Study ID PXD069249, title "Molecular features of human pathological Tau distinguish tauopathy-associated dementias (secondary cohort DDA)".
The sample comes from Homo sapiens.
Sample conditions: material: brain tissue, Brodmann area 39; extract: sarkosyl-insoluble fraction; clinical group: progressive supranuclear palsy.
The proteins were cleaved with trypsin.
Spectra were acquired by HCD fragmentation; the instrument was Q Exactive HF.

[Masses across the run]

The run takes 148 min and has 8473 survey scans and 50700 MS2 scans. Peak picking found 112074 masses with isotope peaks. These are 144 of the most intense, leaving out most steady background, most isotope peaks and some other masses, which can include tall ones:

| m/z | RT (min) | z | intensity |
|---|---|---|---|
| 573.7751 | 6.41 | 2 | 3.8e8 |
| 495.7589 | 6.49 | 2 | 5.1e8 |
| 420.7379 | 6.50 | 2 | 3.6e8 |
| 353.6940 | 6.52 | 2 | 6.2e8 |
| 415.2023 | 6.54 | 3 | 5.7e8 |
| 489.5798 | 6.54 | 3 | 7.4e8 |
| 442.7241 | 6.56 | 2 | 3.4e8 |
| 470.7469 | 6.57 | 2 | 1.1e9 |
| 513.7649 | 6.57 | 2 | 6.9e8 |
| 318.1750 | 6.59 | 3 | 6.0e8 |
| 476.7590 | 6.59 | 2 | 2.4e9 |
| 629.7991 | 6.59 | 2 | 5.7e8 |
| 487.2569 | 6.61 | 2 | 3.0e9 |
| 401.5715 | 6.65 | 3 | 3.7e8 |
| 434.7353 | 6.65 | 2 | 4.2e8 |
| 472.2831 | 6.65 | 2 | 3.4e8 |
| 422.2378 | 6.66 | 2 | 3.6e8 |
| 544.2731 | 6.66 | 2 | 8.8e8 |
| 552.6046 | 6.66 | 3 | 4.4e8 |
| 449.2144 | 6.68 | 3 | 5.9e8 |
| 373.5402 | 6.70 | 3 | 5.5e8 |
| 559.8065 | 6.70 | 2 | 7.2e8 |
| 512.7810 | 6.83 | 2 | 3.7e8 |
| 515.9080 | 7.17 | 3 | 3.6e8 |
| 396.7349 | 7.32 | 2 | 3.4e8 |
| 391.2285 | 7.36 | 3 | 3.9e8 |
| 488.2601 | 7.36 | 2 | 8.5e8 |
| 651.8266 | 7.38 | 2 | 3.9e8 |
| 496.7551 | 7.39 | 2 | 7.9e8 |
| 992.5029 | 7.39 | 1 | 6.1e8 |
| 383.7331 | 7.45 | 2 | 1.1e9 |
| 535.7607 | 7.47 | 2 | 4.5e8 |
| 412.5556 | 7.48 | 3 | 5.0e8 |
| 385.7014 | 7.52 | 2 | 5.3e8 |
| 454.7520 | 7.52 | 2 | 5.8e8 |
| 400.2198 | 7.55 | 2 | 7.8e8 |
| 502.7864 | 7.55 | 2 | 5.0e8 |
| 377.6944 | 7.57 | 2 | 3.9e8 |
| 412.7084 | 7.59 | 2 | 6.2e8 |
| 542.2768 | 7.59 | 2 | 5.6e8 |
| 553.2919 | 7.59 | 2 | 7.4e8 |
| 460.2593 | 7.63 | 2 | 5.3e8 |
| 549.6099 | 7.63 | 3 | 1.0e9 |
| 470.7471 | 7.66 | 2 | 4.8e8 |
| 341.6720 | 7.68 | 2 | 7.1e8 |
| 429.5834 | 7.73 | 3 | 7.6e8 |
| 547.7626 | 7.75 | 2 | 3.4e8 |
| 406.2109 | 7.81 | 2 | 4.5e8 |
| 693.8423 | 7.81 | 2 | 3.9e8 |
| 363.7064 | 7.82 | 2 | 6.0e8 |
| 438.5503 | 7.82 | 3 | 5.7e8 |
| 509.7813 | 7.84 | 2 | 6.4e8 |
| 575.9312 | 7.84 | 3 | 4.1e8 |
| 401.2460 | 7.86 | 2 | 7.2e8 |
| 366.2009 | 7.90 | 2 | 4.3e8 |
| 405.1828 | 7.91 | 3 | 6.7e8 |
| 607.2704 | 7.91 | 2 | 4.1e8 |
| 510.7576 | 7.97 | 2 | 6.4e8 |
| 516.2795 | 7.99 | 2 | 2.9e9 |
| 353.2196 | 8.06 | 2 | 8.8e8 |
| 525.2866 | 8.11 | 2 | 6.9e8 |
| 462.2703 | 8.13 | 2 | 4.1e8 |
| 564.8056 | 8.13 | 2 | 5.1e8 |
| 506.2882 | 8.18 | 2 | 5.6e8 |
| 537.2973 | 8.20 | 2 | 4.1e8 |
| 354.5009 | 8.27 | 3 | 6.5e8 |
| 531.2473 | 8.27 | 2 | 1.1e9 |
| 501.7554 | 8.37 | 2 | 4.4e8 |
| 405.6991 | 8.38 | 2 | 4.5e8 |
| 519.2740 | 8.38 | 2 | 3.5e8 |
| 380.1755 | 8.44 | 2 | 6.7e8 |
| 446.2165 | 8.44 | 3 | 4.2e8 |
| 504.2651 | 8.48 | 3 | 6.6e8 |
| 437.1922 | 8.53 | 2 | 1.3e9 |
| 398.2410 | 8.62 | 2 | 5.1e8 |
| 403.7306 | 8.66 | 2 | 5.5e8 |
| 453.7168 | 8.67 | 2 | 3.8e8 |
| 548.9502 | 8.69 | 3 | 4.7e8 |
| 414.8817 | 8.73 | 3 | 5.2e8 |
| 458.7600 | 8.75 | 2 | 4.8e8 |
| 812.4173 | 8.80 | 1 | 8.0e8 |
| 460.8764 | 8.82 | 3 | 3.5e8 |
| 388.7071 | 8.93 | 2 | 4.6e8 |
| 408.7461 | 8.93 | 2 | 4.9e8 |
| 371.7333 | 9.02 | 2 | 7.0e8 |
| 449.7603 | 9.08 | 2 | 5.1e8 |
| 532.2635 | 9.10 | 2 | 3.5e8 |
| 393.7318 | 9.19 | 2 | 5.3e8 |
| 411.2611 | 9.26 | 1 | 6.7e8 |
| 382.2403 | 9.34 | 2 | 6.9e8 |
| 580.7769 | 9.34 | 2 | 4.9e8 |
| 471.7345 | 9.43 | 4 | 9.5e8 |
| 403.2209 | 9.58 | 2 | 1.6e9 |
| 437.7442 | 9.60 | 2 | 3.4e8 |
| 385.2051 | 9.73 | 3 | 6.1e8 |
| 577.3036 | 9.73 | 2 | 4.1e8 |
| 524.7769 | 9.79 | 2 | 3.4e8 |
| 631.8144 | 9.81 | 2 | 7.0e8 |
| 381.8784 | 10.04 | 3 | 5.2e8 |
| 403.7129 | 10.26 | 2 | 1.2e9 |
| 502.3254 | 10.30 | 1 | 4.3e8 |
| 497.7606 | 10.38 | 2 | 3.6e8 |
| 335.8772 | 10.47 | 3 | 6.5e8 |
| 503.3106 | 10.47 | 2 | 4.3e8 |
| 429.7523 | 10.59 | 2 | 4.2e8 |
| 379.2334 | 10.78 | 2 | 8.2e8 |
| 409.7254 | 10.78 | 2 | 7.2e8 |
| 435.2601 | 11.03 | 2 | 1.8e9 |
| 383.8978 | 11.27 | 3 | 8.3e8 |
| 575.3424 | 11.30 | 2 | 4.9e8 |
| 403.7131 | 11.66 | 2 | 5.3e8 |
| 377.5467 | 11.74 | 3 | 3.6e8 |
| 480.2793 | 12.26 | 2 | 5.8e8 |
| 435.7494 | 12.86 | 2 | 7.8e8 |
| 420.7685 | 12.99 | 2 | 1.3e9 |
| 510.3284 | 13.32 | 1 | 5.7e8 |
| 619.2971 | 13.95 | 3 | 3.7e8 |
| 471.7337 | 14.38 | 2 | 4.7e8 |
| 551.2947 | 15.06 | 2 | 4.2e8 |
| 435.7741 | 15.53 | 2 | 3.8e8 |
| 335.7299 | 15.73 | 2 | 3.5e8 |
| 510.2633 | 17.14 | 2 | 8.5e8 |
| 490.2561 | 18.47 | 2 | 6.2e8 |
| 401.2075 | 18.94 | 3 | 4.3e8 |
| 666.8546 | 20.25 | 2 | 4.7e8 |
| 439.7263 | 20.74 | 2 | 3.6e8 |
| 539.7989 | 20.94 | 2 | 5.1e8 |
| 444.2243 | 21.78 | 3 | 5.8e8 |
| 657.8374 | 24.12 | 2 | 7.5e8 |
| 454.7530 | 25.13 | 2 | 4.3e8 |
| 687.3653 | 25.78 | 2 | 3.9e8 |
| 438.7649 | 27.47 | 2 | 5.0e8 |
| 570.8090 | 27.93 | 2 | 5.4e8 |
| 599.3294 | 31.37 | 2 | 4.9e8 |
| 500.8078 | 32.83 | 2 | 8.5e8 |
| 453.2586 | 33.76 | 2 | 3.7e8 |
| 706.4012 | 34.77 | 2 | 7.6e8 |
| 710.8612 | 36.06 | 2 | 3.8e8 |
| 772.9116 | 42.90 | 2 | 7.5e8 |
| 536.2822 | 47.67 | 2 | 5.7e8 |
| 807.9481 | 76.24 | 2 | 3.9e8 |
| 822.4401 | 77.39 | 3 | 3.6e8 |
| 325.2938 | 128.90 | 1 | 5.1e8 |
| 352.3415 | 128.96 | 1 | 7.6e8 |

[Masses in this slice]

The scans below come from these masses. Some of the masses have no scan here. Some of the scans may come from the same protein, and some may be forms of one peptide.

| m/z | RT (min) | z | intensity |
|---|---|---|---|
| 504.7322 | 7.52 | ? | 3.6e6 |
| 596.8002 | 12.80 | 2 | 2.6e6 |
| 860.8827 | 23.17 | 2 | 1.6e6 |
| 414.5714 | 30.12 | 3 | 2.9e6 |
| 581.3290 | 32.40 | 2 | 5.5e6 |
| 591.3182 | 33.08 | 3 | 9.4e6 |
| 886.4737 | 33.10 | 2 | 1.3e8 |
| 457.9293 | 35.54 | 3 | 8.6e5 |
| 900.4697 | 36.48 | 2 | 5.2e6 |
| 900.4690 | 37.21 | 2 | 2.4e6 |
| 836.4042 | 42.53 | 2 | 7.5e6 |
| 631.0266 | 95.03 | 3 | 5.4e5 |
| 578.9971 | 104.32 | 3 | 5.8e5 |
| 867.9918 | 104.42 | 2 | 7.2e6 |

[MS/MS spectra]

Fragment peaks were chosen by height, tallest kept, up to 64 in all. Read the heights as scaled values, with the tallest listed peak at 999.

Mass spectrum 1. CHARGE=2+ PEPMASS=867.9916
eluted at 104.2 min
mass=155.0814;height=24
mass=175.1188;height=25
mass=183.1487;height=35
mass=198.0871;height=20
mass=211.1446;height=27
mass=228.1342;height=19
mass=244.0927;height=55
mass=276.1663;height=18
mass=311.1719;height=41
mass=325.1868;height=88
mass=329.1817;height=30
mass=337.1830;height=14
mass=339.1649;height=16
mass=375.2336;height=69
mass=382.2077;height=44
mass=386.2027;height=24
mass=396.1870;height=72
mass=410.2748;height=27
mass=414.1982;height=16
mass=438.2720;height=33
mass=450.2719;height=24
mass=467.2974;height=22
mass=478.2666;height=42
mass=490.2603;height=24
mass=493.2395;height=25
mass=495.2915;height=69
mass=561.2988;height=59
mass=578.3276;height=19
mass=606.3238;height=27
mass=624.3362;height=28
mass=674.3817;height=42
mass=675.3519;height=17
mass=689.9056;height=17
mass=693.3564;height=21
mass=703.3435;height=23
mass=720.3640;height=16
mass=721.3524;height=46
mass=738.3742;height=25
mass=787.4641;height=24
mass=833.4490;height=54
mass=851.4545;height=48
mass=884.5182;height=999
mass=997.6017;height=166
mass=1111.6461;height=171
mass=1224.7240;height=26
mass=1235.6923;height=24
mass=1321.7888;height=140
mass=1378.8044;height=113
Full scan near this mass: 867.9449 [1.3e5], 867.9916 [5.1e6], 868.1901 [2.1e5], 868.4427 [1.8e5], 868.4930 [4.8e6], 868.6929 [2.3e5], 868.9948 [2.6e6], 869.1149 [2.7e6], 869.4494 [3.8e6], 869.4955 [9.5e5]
Annotated peaks: internal GP = 155.0814; y1 = 175.1188; internal PL-CO = 183.1487; internal PL = 211.1446; internal LN = 228.1342; b3 = 244.0927; y2 = 276.1663; internal PLN = 325.1868; b4-H2O = 339.1649; y3 = 375.2336; internal GPLN = 382.2077; a5 = 386.2027; b5-H2O = 396.1870; b5 = 414.1982; internal PLNI = 438.2720; y4 = 490.2603; b6-H2O = 493.2395; y5 = 561.2988; b7-H2O = 606.3238; b7 = 624.3362; y6 = 674.3817; y13²⁺ = 689.9056; b8-H2O = 720.3640; b8-NH3 = 721.3524; b8 = 738.3742; y7 = 787.4641; b9-H2O = 833.4490; b9 = 851.4545; y8 = 884.5182; y9 = 997.6017; y10 = 1111.6461; y11 = 1224.7240; y12 = 1321.7888; y13 = 1378.8044
Best match: EGGLGPLNIPLLADVTR [high, 99%]

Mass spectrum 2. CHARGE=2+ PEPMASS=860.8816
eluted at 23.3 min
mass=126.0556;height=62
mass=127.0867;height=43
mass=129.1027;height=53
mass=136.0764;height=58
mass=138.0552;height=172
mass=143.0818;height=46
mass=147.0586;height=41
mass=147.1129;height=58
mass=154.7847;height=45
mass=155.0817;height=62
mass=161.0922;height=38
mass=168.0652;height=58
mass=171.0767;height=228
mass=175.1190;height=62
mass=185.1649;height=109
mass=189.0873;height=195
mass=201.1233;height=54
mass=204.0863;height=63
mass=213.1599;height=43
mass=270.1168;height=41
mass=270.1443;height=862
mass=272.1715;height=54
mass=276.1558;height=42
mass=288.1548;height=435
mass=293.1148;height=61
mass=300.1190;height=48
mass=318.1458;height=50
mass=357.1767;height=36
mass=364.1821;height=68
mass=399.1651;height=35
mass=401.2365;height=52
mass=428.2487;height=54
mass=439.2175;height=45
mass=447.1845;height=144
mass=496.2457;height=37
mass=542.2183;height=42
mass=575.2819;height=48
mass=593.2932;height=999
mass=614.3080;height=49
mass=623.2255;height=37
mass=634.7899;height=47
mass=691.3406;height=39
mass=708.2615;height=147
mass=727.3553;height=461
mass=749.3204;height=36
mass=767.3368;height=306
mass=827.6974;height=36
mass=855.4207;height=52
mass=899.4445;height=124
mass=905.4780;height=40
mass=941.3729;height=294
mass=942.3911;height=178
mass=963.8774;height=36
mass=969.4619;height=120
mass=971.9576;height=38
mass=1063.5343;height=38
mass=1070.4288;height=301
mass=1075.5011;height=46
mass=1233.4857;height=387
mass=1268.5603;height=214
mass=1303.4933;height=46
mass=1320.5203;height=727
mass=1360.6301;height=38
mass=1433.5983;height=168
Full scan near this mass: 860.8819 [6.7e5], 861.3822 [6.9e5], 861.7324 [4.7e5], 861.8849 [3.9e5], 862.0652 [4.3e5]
Annotated peaks: internal PG-CO = 127.0867; y1-H2O = 129.1027; Y immonium = 136.0764; y1 = 147.1129; internal PG = 155.0817; a2 = 161.0922; b2-H2O = 171.0767; internal VI-CO = 185.1649; b2 = 189.0873; internal TV = 201.1233; internal VI = 213.1599; b3-H2O = 270.1443; y2 = 276.1558; b3 = 288.1548; internal YE = 293.1148; internal PGY = 318.1458; b4 = 401.2365; y3 = 439.2175; internal PGYE = 447.1845; y4 = 496.2457; y5-H2O = 575.2819; y5 = 593.2932; y6-H2O = 749.3204; y6 = 767.3368; y7 = 941.3729; y8 = 1070.4288; y9 = 1233.4857; y10-NH3 = 1303.4933; y10 = 1320.5203; y11 = 1433.5983
Best match: STVISYEC[+71.0371]C[+71.0371]PGYEK [high, 99%]

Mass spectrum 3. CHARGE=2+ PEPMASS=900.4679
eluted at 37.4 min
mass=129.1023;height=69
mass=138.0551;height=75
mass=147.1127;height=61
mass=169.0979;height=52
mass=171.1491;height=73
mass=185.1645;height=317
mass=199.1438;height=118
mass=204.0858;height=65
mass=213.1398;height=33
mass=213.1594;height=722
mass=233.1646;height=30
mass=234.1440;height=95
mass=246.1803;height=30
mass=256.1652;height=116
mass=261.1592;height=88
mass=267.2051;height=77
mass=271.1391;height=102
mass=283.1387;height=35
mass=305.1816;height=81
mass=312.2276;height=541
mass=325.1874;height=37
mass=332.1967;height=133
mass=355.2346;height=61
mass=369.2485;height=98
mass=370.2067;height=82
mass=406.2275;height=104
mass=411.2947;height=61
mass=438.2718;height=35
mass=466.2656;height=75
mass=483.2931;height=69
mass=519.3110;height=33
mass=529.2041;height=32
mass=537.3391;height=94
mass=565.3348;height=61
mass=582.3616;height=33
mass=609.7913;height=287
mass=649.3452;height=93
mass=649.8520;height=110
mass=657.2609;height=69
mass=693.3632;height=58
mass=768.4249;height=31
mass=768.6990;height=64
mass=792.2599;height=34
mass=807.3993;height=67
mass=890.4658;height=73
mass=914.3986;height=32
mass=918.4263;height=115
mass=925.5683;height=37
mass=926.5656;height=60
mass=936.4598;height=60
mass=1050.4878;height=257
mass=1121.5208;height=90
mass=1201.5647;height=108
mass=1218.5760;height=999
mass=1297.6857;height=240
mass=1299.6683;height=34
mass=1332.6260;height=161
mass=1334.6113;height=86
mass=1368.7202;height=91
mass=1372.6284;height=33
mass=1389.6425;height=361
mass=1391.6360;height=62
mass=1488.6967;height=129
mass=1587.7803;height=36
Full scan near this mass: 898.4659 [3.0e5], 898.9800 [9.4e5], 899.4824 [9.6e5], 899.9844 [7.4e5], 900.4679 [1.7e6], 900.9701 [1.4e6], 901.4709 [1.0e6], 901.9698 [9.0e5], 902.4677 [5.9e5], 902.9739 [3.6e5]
Annotated peaks: y1-H2O = 129.1023; y1 = 147.1127; internal PA = 169.0979; internal VV-CO = 171.1491; a2 = 185.1645; internal VV = 199.1438; b2 = 213.1594; y2 = 234.1440; internal VVG = 256.1652; internal VGN = 271.1391; internal NPA = 283.1387; y3 = 305.1816; b3 = 312.2276; internal IVVG = 369.2485; internal VVGN = 370.2067; y4 = 406.2275; b4 = 411.2947; y5 = 519.3110; b6-NH3 = 565.3348; b6 = 582.3616; y11²⁺ = 609.7913; y6 = 693.3632; y7 = 807.3993; y8-H2O = 918.4263; y9 = 1050.4878; y10 = 1121.5208; y11-NH3 = 1201.5647; y11 = 1218.5760; y12 = 1332.6260; y13-NH3 = 1372.6284; y13 = 1389.6425; y14 = 1488.6967; y15 = 1587.7803
Best match: VIVVGNPANT[+27.9949]NC[+71.0371]LTASK [fairly high, 90%]

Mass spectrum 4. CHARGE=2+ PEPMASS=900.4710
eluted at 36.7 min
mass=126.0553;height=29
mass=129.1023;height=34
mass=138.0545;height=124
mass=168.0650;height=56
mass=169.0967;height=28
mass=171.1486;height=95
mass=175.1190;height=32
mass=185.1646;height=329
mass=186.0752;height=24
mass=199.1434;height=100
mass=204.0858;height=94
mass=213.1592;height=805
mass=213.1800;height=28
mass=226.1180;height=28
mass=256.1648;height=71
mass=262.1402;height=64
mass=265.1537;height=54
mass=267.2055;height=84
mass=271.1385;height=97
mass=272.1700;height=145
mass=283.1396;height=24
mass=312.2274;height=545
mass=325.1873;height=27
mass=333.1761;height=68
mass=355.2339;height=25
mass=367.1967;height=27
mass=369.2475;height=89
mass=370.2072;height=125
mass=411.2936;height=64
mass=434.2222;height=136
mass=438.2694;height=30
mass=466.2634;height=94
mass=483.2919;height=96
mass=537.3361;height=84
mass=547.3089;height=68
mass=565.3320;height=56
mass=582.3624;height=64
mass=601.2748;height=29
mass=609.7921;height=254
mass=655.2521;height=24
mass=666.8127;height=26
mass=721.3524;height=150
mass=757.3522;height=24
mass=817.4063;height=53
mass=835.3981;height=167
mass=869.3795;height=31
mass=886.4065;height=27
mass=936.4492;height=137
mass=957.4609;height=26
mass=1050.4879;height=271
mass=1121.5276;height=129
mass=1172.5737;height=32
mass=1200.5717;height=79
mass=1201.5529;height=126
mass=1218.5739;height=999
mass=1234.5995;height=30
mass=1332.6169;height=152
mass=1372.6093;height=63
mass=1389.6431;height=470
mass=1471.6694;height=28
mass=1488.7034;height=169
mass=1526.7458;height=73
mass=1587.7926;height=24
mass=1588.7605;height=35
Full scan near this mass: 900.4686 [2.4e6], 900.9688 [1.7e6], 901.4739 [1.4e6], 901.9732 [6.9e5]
Same precursor as scan 3. A modification may sit on another residue here, which would move the fragments between the two sites. Recurring here: scan 3's y9, y10, y11, y11²⁺, y12, y13, y14 and y15.
Annotated peaks: y1-H2O = 129.1023; internal PA = 169.0967; internal VV-CO = 171.1486; a2 = 185.1646; internal VV = 199.1434; b2 = 213.1592; internal VVG = 256.1648; y2 = 262.1402; internal VGN = 271.1385; internal NPA = 283.1396; b3 = 312.2274; y3 = 333.1761; internal IVVG = 369.2475; internal VVGN = 370.2072; b4 = 411.2936; y4 = 434.2222; y5 = 547.3089; b6-NH3 = 565.3320; b6 = 582.3624; y11-NH3²⁺ = 601.2748; y11²⁺ = 609.7921; y12²⁺ = 666.8127; y6 = 721.3524; y7 = 835.3981; y8 = 936.4492; y9 = 1050.4879; y10 = 1121.5276; y11-H2O = 1200.5717; y11-NH3 = 1201.5529; y11 = 1218.5739; y12 = 1332.6169; y13-NH3 = 1372.6093; y13 = 1389.6431; y14-NH3 = 1471.6694; y14 = 1488.7034; y15 = 1587.7926
Best match: VIVVGNPANTNC[+71.0371]LTAS[+27.9949]K [fairly high, 90%]

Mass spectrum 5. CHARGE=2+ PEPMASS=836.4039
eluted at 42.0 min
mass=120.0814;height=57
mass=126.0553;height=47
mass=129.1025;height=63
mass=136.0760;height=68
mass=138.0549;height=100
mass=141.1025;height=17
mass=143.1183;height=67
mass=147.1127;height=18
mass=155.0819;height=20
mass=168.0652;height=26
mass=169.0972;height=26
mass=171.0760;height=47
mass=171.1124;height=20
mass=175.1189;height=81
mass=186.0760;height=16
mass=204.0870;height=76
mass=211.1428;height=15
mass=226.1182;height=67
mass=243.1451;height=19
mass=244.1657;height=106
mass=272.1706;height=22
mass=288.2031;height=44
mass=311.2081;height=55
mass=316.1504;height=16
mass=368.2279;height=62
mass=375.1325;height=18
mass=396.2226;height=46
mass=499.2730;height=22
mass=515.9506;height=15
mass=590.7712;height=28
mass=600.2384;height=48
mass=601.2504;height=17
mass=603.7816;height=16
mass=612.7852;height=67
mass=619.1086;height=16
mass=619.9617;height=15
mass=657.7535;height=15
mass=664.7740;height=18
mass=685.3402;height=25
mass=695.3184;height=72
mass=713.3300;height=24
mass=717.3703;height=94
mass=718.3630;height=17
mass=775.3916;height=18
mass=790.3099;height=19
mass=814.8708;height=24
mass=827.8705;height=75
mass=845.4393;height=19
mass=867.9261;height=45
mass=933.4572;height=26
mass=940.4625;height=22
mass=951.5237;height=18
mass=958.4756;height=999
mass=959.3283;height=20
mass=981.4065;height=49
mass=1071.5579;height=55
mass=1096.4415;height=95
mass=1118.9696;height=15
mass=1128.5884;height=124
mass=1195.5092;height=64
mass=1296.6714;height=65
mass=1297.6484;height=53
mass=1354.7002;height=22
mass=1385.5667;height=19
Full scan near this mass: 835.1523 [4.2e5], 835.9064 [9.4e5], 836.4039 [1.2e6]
Annotated peaks: y1-H2O = 129.1025; y1 = 147.1127; b2 = 155.0819; b6 = 600.2384; b13-H2O²⁺ = 603.7816; b13²⁺ = 612.7852; b7-H2O = 695.3184; b7 = 713.3300; y10-H2O = 940.4625; y10 = 958.4756; y11 = 1071.5579
Best match: GPDGVC[+71.0371]LSGGRGPQGDK isolated at M+1 [low, 40%]

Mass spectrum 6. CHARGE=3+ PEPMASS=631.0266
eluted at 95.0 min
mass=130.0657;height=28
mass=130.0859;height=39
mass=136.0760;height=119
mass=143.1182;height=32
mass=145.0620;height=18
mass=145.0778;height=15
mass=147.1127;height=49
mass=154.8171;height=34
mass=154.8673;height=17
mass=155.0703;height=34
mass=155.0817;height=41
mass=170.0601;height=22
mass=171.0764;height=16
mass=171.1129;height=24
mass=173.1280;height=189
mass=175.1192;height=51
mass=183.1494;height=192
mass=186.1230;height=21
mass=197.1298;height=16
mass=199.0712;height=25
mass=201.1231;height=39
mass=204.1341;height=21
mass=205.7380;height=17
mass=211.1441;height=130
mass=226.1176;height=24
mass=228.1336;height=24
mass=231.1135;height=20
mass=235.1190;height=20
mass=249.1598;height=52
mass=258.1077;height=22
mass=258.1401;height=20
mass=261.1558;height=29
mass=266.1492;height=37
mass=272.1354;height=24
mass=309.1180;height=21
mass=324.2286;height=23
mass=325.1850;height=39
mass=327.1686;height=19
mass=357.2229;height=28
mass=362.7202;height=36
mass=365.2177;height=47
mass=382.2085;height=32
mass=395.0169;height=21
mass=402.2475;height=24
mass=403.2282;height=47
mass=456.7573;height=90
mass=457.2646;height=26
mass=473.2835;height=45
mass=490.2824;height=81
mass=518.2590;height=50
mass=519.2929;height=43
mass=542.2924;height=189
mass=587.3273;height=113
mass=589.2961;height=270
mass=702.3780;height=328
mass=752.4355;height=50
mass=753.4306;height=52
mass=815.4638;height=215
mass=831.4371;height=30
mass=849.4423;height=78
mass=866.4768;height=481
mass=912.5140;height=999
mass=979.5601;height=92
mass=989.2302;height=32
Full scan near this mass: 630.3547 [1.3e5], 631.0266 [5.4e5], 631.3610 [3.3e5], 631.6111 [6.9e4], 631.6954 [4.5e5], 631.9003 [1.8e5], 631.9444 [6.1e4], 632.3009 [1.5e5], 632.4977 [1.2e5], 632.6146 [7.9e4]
Annotated peaks: internal GL-CO = 143.1182; internal GP = 155.0817; internal GL = 171.1129; y1 = 175.1192; internal PL-CO = 183.1494; internal PL = 211.1441; internal LN = 228.1336; b2 = 258.1401; internal IPL = 324.2286; internal PLN = 325.1850; internal GPLN = 382.2085; y3 = 403.2282; y8²⁺ = 456.7573; b10²⁺ = 490.2824; y4 = 518.2590; b6 = 542.2924; y5 = 589.2961; y6 = 702.3780; b8 = 752.4355; y7 = 815.4638; b9-NH3 = 849.4423; b9 = 866.4768; y8 = 912.5140; b10 = 979.5601
Best match: KEGGLGPLNIPLLADVT[+27.9949]R [fairly high, 85%]

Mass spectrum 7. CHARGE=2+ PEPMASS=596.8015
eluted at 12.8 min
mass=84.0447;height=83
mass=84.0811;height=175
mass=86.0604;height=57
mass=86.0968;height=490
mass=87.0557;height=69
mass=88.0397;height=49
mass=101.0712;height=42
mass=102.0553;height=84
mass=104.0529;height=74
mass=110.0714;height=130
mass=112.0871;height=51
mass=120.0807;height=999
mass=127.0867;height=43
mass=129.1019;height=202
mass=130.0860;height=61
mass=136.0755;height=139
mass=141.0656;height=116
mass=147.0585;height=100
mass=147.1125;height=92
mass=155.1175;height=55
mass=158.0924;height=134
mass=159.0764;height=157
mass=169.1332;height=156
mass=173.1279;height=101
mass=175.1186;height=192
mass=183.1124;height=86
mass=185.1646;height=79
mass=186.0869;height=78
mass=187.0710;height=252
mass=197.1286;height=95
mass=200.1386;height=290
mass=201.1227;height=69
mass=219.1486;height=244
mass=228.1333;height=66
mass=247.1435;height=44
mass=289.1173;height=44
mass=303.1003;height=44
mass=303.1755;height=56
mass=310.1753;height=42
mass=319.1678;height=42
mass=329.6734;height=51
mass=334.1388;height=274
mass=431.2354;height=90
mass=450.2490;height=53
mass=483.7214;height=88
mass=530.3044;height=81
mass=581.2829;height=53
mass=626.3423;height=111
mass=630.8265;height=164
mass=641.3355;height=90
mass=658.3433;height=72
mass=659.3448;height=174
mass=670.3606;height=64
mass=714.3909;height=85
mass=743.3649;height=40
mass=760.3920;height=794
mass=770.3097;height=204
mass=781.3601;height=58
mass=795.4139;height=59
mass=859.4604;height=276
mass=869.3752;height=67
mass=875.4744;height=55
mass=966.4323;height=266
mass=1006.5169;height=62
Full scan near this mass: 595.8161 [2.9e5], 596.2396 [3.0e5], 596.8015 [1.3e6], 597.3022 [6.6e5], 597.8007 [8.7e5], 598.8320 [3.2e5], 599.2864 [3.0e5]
Annotated peaks: E-H2O immonium = 84.0447; Q immonium = 101.0712; E immonium = 102.0553; R-NH3 immonium = 112.0871; F immonium = 120.0807; y1-NH3 = 158.0924; a2 = 159.0764; internal VT-CO = 173.1279; y1 = 175.1186; internal VT-H2O = 183.1124; b2 = 187.0710; internal VQ-CO = 200.1386; internal VT = 201.1227; internal FV-CO = 219.1486; internal VQ = 228.1333; internal FV = 247.1435; y2 = 303.1755; b3 = 334.1388; y3 = 431.2354; y4 = 530.3044; y5-H2O = 641.3355; y5 = 659.3448; y6-NH3 = 743.3649; y6 = 760.3920; y7 = 859.4604
Best match: GEFVTT[+27.9949]VQQR [fairly high, 90%]

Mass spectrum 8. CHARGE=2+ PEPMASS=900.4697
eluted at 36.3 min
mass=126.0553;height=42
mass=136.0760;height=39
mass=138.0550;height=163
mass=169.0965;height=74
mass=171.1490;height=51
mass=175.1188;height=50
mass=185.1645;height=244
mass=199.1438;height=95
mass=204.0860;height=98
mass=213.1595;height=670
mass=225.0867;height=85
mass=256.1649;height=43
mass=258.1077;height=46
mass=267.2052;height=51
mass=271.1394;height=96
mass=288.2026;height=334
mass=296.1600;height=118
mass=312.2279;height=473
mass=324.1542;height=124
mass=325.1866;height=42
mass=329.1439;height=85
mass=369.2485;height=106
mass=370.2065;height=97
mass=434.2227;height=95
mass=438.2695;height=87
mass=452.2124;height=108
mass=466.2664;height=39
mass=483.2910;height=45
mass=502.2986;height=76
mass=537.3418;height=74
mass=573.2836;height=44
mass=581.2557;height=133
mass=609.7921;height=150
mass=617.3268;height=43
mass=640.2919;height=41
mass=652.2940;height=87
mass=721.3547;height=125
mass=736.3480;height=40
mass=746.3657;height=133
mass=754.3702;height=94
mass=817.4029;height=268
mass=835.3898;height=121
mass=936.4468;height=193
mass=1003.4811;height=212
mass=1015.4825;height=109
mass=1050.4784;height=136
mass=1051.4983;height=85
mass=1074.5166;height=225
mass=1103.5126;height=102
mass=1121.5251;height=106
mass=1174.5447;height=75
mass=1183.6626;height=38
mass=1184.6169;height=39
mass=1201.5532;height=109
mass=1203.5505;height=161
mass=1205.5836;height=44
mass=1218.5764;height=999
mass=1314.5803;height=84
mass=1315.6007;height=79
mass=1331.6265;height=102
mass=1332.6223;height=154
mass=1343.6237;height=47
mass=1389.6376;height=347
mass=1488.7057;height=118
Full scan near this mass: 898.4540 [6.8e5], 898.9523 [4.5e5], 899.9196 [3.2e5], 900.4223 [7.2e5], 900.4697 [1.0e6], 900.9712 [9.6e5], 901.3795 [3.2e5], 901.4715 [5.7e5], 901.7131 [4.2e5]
Same precursor as scan 4 and at about the same time. Shared peaks include that scan's y8, y9, y10, y11, y11²⁺, y12, y13 and y14.
Annotated peaks: internal PA = 169.0965; internal VV-CO = 171.1490; a2 = 185.1645; internal VV = 199.1438; b2 = 213.1595; internal VVG = 256.1649; internal VGN = 271.1394; b3 = 312.2279; internal IVVG = 369.2485; internal VVGN = 370.2065; y4 = 434.2227; y11²⁺ = 609.7921; y6 = 721.3547; y14-NH3²⁺ = 736.3480; y7 = 835.3898; y8 = 936.4468; y9 = 1050.4784; y10-H2O = 1103.5126; y10 = 1121.5251; y11-NH3 = 1201.5532; y11 = 1218.5764; y12-NH3 = 1315.6007; y12 = 1332.6223; y13 = 1389.6376; y14 = 1488.7057
Best match: VIVVGNPANTNC[+71.0371]LTAS[+27.9949]K [low, 60%]; alternatively VIVVGNPANTNC[+71.0371]LT[+27.9949]ASK [very low, 25%]
The site of the modification is ambiguous.

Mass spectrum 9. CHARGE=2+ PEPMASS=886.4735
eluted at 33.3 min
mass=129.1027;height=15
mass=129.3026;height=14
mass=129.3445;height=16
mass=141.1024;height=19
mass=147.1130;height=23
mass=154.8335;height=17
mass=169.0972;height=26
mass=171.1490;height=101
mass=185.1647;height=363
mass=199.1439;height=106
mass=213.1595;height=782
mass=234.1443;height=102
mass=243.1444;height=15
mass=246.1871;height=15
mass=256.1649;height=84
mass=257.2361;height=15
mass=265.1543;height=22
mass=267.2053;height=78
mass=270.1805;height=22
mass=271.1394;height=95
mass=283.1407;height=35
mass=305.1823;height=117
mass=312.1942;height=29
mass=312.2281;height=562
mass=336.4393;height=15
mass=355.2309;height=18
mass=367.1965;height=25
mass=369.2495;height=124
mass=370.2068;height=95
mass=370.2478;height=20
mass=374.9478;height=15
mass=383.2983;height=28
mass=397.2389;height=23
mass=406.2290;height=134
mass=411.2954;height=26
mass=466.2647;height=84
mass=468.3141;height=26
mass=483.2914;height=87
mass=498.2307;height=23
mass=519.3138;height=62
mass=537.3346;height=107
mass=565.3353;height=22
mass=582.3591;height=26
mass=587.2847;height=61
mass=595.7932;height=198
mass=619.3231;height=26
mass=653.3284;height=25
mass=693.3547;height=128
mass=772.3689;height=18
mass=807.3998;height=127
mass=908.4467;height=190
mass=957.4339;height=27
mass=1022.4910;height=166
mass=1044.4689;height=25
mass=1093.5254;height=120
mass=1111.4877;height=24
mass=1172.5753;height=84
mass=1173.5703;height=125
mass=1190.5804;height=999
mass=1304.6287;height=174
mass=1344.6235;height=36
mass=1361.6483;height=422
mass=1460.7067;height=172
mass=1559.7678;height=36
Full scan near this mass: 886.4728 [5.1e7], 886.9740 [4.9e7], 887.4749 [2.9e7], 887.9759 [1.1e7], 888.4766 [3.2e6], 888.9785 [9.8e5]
Compared with scan 3, this peptide measures about 27.99 Da lighter. The peaks in common include that scan's b6, y1, y2, y3, y4, y5, y6 and y7. Shifted by that mass, divided by the ion's charge: that scan's y9 to 1022.4910, y10 to 1093.5254, y11 to 1190.5804, y11²⁺ to 595.7932, y12 to 1304.6287.
Annotated peaks: y1-H2O = 129.1027; internal PA-CO = 141.1024; y1 = 147.1130; internal PA = 169.0972; internal VV-CO = 171.1490; a2 = 185.1647; internal VV = 199.1439; b2 = 213.1595; y2 = 234.1443; internal VVG = 256.1649; internal VGN = 271.1394; internal NPA = 283.1407; y3 = 305.1823; b3 = 312.2281; internal IVVG = 369.2495; internal VVGN = 370.2068; a4 = 383.2983; y4 = 406.2290; b4 = 411.2954; b5 = 468.3141; internal PANTN = 498.2307; y5 = 519.3138; b6-NH3 = 565.3353; b6 = 582.3591; y11-NH3²⁺ = 587.2847; y11²⁺ = 595.7932; y6 = 693.3547; y7 = 807.3998; y8 = 908.4467; y9 = 1022.4910; y10 = 1093.5254; y11-H2O = 1172.5753; y11-NH3 = 1173.5703; y11 = 1190.5804; y12 = 1304.6287; y13-NH3 = 1344.6235; y13 = 1361.6483; y14 = 1460.7067; y15 = 1559.7678
Best match: VIVVGNPANTNC[+71.0371]LTASK [high, 99%]

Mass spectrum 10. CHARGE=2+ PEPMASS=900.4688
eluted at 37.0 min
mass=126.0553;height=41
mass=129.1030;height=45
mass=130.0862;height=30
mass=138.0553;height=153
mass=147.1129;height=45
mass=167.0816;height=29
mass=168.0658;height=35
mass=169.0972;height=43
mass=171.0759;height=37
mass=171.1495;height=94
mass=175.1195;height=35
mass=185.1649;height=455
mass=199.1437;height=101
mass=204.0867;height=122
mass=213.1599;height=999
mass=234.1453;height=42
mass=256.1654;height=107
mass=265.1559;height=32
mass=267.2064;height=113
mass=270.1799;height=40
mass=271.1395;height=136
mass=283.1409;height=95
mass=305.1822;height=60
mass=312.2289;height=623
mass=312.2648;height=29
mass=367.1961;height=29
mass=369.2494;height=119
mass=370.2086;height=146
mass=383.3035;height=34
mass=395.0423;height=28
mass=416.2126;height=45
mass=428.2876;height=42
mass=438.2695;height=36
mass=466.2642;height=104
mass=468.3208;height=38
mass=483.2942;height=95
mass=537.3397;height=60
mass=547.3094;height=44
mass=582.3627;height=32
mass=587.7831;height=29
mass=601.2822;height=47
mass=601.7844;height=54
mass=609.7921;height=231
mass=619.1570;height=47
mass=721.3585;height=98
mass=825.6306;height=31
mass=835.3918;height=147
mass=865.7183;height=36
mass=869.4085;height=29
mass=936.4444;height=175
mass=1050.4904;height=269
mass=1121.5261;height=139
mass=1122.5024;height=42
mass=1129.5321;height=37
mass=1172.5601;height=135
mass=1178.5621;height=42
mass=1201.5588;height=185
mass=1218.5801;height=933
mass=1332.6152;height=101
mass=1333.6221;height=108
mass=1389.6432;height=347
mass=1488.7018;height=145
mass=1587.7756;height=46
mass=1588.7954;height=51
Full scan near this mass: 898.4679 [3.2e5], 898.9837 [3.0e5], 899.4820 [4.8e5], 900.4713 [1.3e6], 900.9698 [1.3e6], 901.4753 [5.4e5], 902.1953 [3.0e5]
Same precursor as scan 3 and at about the same time. A modification may sit on another residue here, which would move the fragments between the two sites. Recurring here: scan 3's y9, y10, y11, y11²⁺, y12, y13, y14 and y15.
Annotated peaks: y1-H2O = 129.1030; y1-NH3 = 130.0862; y1 = 147.1129; internal PA = 169.0972; internal VV-CO = 171.1495; a2 = 185.1649; internal VV = 199.1437; b2 = 213.1599; y2 = 234.1453; internal VVG = 256.1654; internal VGN = 271.1395; internal NPA = 283.1409; y3 = 305.1822; b3 = 312.2289; internal IVVG = 369.2494; internal VVGN = 370.2086; y4-H2O = 416.2126; b5 = 468.3208; y5 = 547.3094; b6 = 582.3627; y11-NH3²⁺ = 601.2822; y11-NH3²⁺ 13C = 601.7844; y11²⁺ = 609.7921; y6 = 721.3585; y7 = 835.3918; y8 = 936.4444; y9 = 1050.4904; y10 = 1121.5261; y11-NH3 = 1201.5588; y11 = 1218.5801; y12 = 1332.6152; y12 13C = 1333.6221; y13 = 1389.6432; y14 = 1488.7018; y15 = 1587.7756
Best match: VIVVGNPANTNC[+71.0371]LT[+27.9949]ASK [fairly high, 90%]

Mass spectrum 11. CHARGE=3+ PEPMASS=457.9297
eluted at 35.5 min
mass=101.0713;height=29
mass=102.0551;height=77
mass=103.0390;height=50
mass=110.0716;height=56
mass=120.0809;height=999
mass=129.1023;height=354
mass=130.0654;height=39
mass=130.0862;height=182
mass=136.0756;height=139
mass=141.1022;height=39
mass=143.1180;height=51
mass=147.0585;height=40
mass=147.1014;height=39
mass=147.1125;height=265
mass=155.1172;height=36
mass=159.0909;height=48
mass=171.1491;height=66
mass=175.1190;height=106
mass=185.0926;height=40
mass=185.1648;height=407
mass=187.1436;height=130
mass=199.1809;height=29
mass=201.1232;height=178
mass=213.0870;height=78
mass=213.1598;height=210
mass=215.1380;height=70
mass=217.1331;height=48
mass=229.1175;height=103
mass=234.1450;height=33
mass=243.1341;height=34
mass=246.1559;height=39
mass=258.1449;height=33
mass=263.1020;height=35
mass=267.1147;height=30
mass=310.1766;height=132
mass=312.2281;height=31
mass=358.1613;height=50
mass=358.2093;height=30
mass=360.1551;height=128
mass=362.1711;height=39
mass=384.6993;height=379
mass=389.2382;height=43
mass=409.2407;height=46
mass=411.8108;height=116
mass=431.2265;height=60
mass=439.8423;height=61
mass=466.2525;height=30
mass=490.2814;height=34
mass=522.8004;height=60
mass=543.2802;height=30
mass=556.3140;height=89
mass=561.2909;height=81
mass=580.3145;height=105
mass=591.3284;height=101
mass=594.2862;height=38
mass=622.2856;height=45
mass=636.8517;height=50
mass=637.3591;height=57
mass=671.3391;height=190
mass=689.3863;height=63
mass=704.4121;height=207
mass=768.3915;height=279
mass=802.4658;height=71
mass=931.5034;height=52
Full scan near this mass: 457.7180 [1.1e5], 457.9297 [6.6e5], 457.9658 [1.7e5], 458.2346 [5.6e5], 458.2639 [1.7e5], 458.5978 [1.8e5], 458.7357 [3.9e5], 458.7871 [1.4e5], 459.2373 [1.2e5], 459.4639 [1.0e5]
Annotated peaks: E immonium = 102.0551; y1-H2O = 129.1023; y1-NH3 = 130.0862; y1 = 147.1125; a2 = 185.1648; b2 = 213.1598; y2-H2O = 258.1449; b3-H2O = 310.1766; internal DLE = 358.1613; y3 = 389.2382; y8²⁺ = 466.2525; y9²⁺ = 522.8004; y5-H2O = 543.2802; y5 = 561.2909; y10²⁺ = 580.3145; y11²⁺ = 636.8517; y11²⁺ 13C = 637.3591; y6 = 689.3863; y7 = 802.4658; y8 = 931.5034
Best match: VLDLELKGDIEK [high, 99%]

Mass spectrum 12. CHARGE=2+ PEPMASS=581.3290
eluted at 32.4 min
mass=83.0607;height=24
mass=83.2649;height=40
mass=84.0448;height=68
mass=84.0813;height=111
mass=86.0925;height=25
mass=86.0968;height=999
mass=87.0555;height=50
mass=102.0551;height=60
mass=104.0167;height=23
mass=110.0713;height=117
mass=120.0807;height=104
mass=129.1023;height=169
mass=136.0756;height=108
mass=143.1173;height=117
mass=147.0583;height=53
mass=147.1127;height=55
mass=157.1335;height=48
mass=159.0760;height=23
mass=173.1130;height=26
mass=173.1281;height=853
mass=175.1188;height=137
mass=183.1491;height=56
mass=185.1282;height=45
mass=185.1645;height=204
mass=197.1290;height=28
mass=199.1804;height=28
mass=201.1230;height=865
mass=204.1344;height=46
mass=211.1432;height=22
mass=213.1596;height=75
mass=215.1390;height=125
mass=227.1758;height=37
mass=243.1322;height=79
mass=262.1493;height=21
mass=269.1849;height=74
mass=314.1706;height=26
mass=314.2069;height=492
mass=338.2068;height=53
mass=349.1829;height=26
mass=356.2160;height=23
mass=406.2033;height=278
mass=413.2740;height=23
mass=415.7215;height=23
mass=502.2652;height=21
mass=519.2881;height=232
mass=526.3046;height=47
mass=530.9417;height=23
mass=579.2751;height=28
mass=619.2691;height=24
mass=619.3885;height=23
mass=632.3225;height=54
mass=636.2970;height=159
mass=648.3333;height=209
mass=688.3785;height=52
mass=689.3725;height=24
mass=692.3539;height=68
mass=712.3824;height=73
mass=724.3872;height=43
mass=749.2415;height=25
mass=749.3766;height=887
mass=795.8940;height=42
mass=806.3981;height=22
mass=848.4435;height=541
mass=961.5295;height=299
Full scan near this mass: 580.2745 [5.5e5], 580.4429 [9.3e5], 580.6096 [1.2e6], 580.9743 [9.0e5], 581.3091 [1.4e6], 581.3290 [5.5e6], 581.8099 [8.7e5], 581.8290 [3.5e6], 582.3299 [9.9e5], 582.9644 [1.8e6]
Annotated peaks: E-H2O immonium = 84.0448; L/I immonium = 86.0968; E immonium = 102.0551; a2 = 173.1281; y1 = 175.1188; internal LV-CO = 185.1645; internal LL-CO = 199.1804; b2 = 201.1230; internal LV = 213.1596; internal EL-CO = 215.1390; internal LL = 227.1758; internal EL = 243.1322; y2 = 262.1493; b3 = 314.2069; y3 = 349.1829; y4 = 406.2033; b4 = 413.2740; y8-H2O²⁺ = 415.7215; y5-NH3 = 502.2652; y5 = 519.2881; y6 = 648.3333; y7 = 749.3766; y8 = 848.4435; y9 = 961.5295
Best match: SLLVTELGSSR [high, 99%]

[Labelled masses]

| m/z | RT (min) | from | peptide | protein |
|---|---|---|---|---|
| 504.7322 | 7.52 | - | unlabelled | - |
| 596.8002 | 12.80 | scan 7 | GEFVTT[+27.9949]VQQR | MDH1 |
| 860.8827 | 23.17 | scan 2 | STVISYEC[+71.0371]C[+71.0371]PGYEK | TGFBI |
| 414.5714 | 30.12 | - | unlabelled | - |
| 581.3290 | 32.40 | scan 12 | SLLVTELGSSR | IMPA1 |
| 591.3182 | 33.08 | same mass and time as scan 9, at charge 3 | VIVVGNPANTNC[+71.0371]LTASK | MDH1 |
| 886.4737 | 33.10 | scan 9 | VIVVGNPANTNC[+71.0371]LTASK | MDH1 |
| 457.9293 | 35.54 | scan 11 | VLDLELKGDIEK | ANXA1 |
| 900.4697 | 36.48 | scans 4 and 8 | VIVVGNPANTNC[+71.0371]LTAS[+27.9949]K | MDH1 |
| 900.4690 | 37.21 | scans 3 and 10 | VIVVGNPANT[+27.9949]NC[+71.0371]LTASK | MDH1 |
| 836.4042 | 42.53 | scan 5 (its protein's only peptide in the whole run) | GPDGVC[+71.0371]LSGGRGPQGDK isolated at M+1 (only a guess) | PBXIP1, if the peptide is right (rests on one peptide) |
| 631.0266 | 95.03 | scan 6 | KEGGLGPLNIPLLADVT[+27.9949]R | PRDX2 |
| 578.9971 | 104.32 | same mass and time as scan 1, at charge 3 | EGGLGPLNIPLLADVTR | PRDX2 |
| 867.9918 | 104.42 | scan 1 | EGGLGPLNIPLLADVTR | PRDX2 |

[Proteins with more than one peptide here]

- Scans 1 and 6: 2 peptides of Peroxiredoxin-2 (PRDX2, P32119). These scans cover residues 92-109 of its 198 residues.
- Scans 3, 4, 7, 8, 9 and 10: 2 peptides of Malate dehydrogenase, cytoplasmic (MDH1, P40925). These scans cover residues 126-142 and 221-230 of its 334 residues.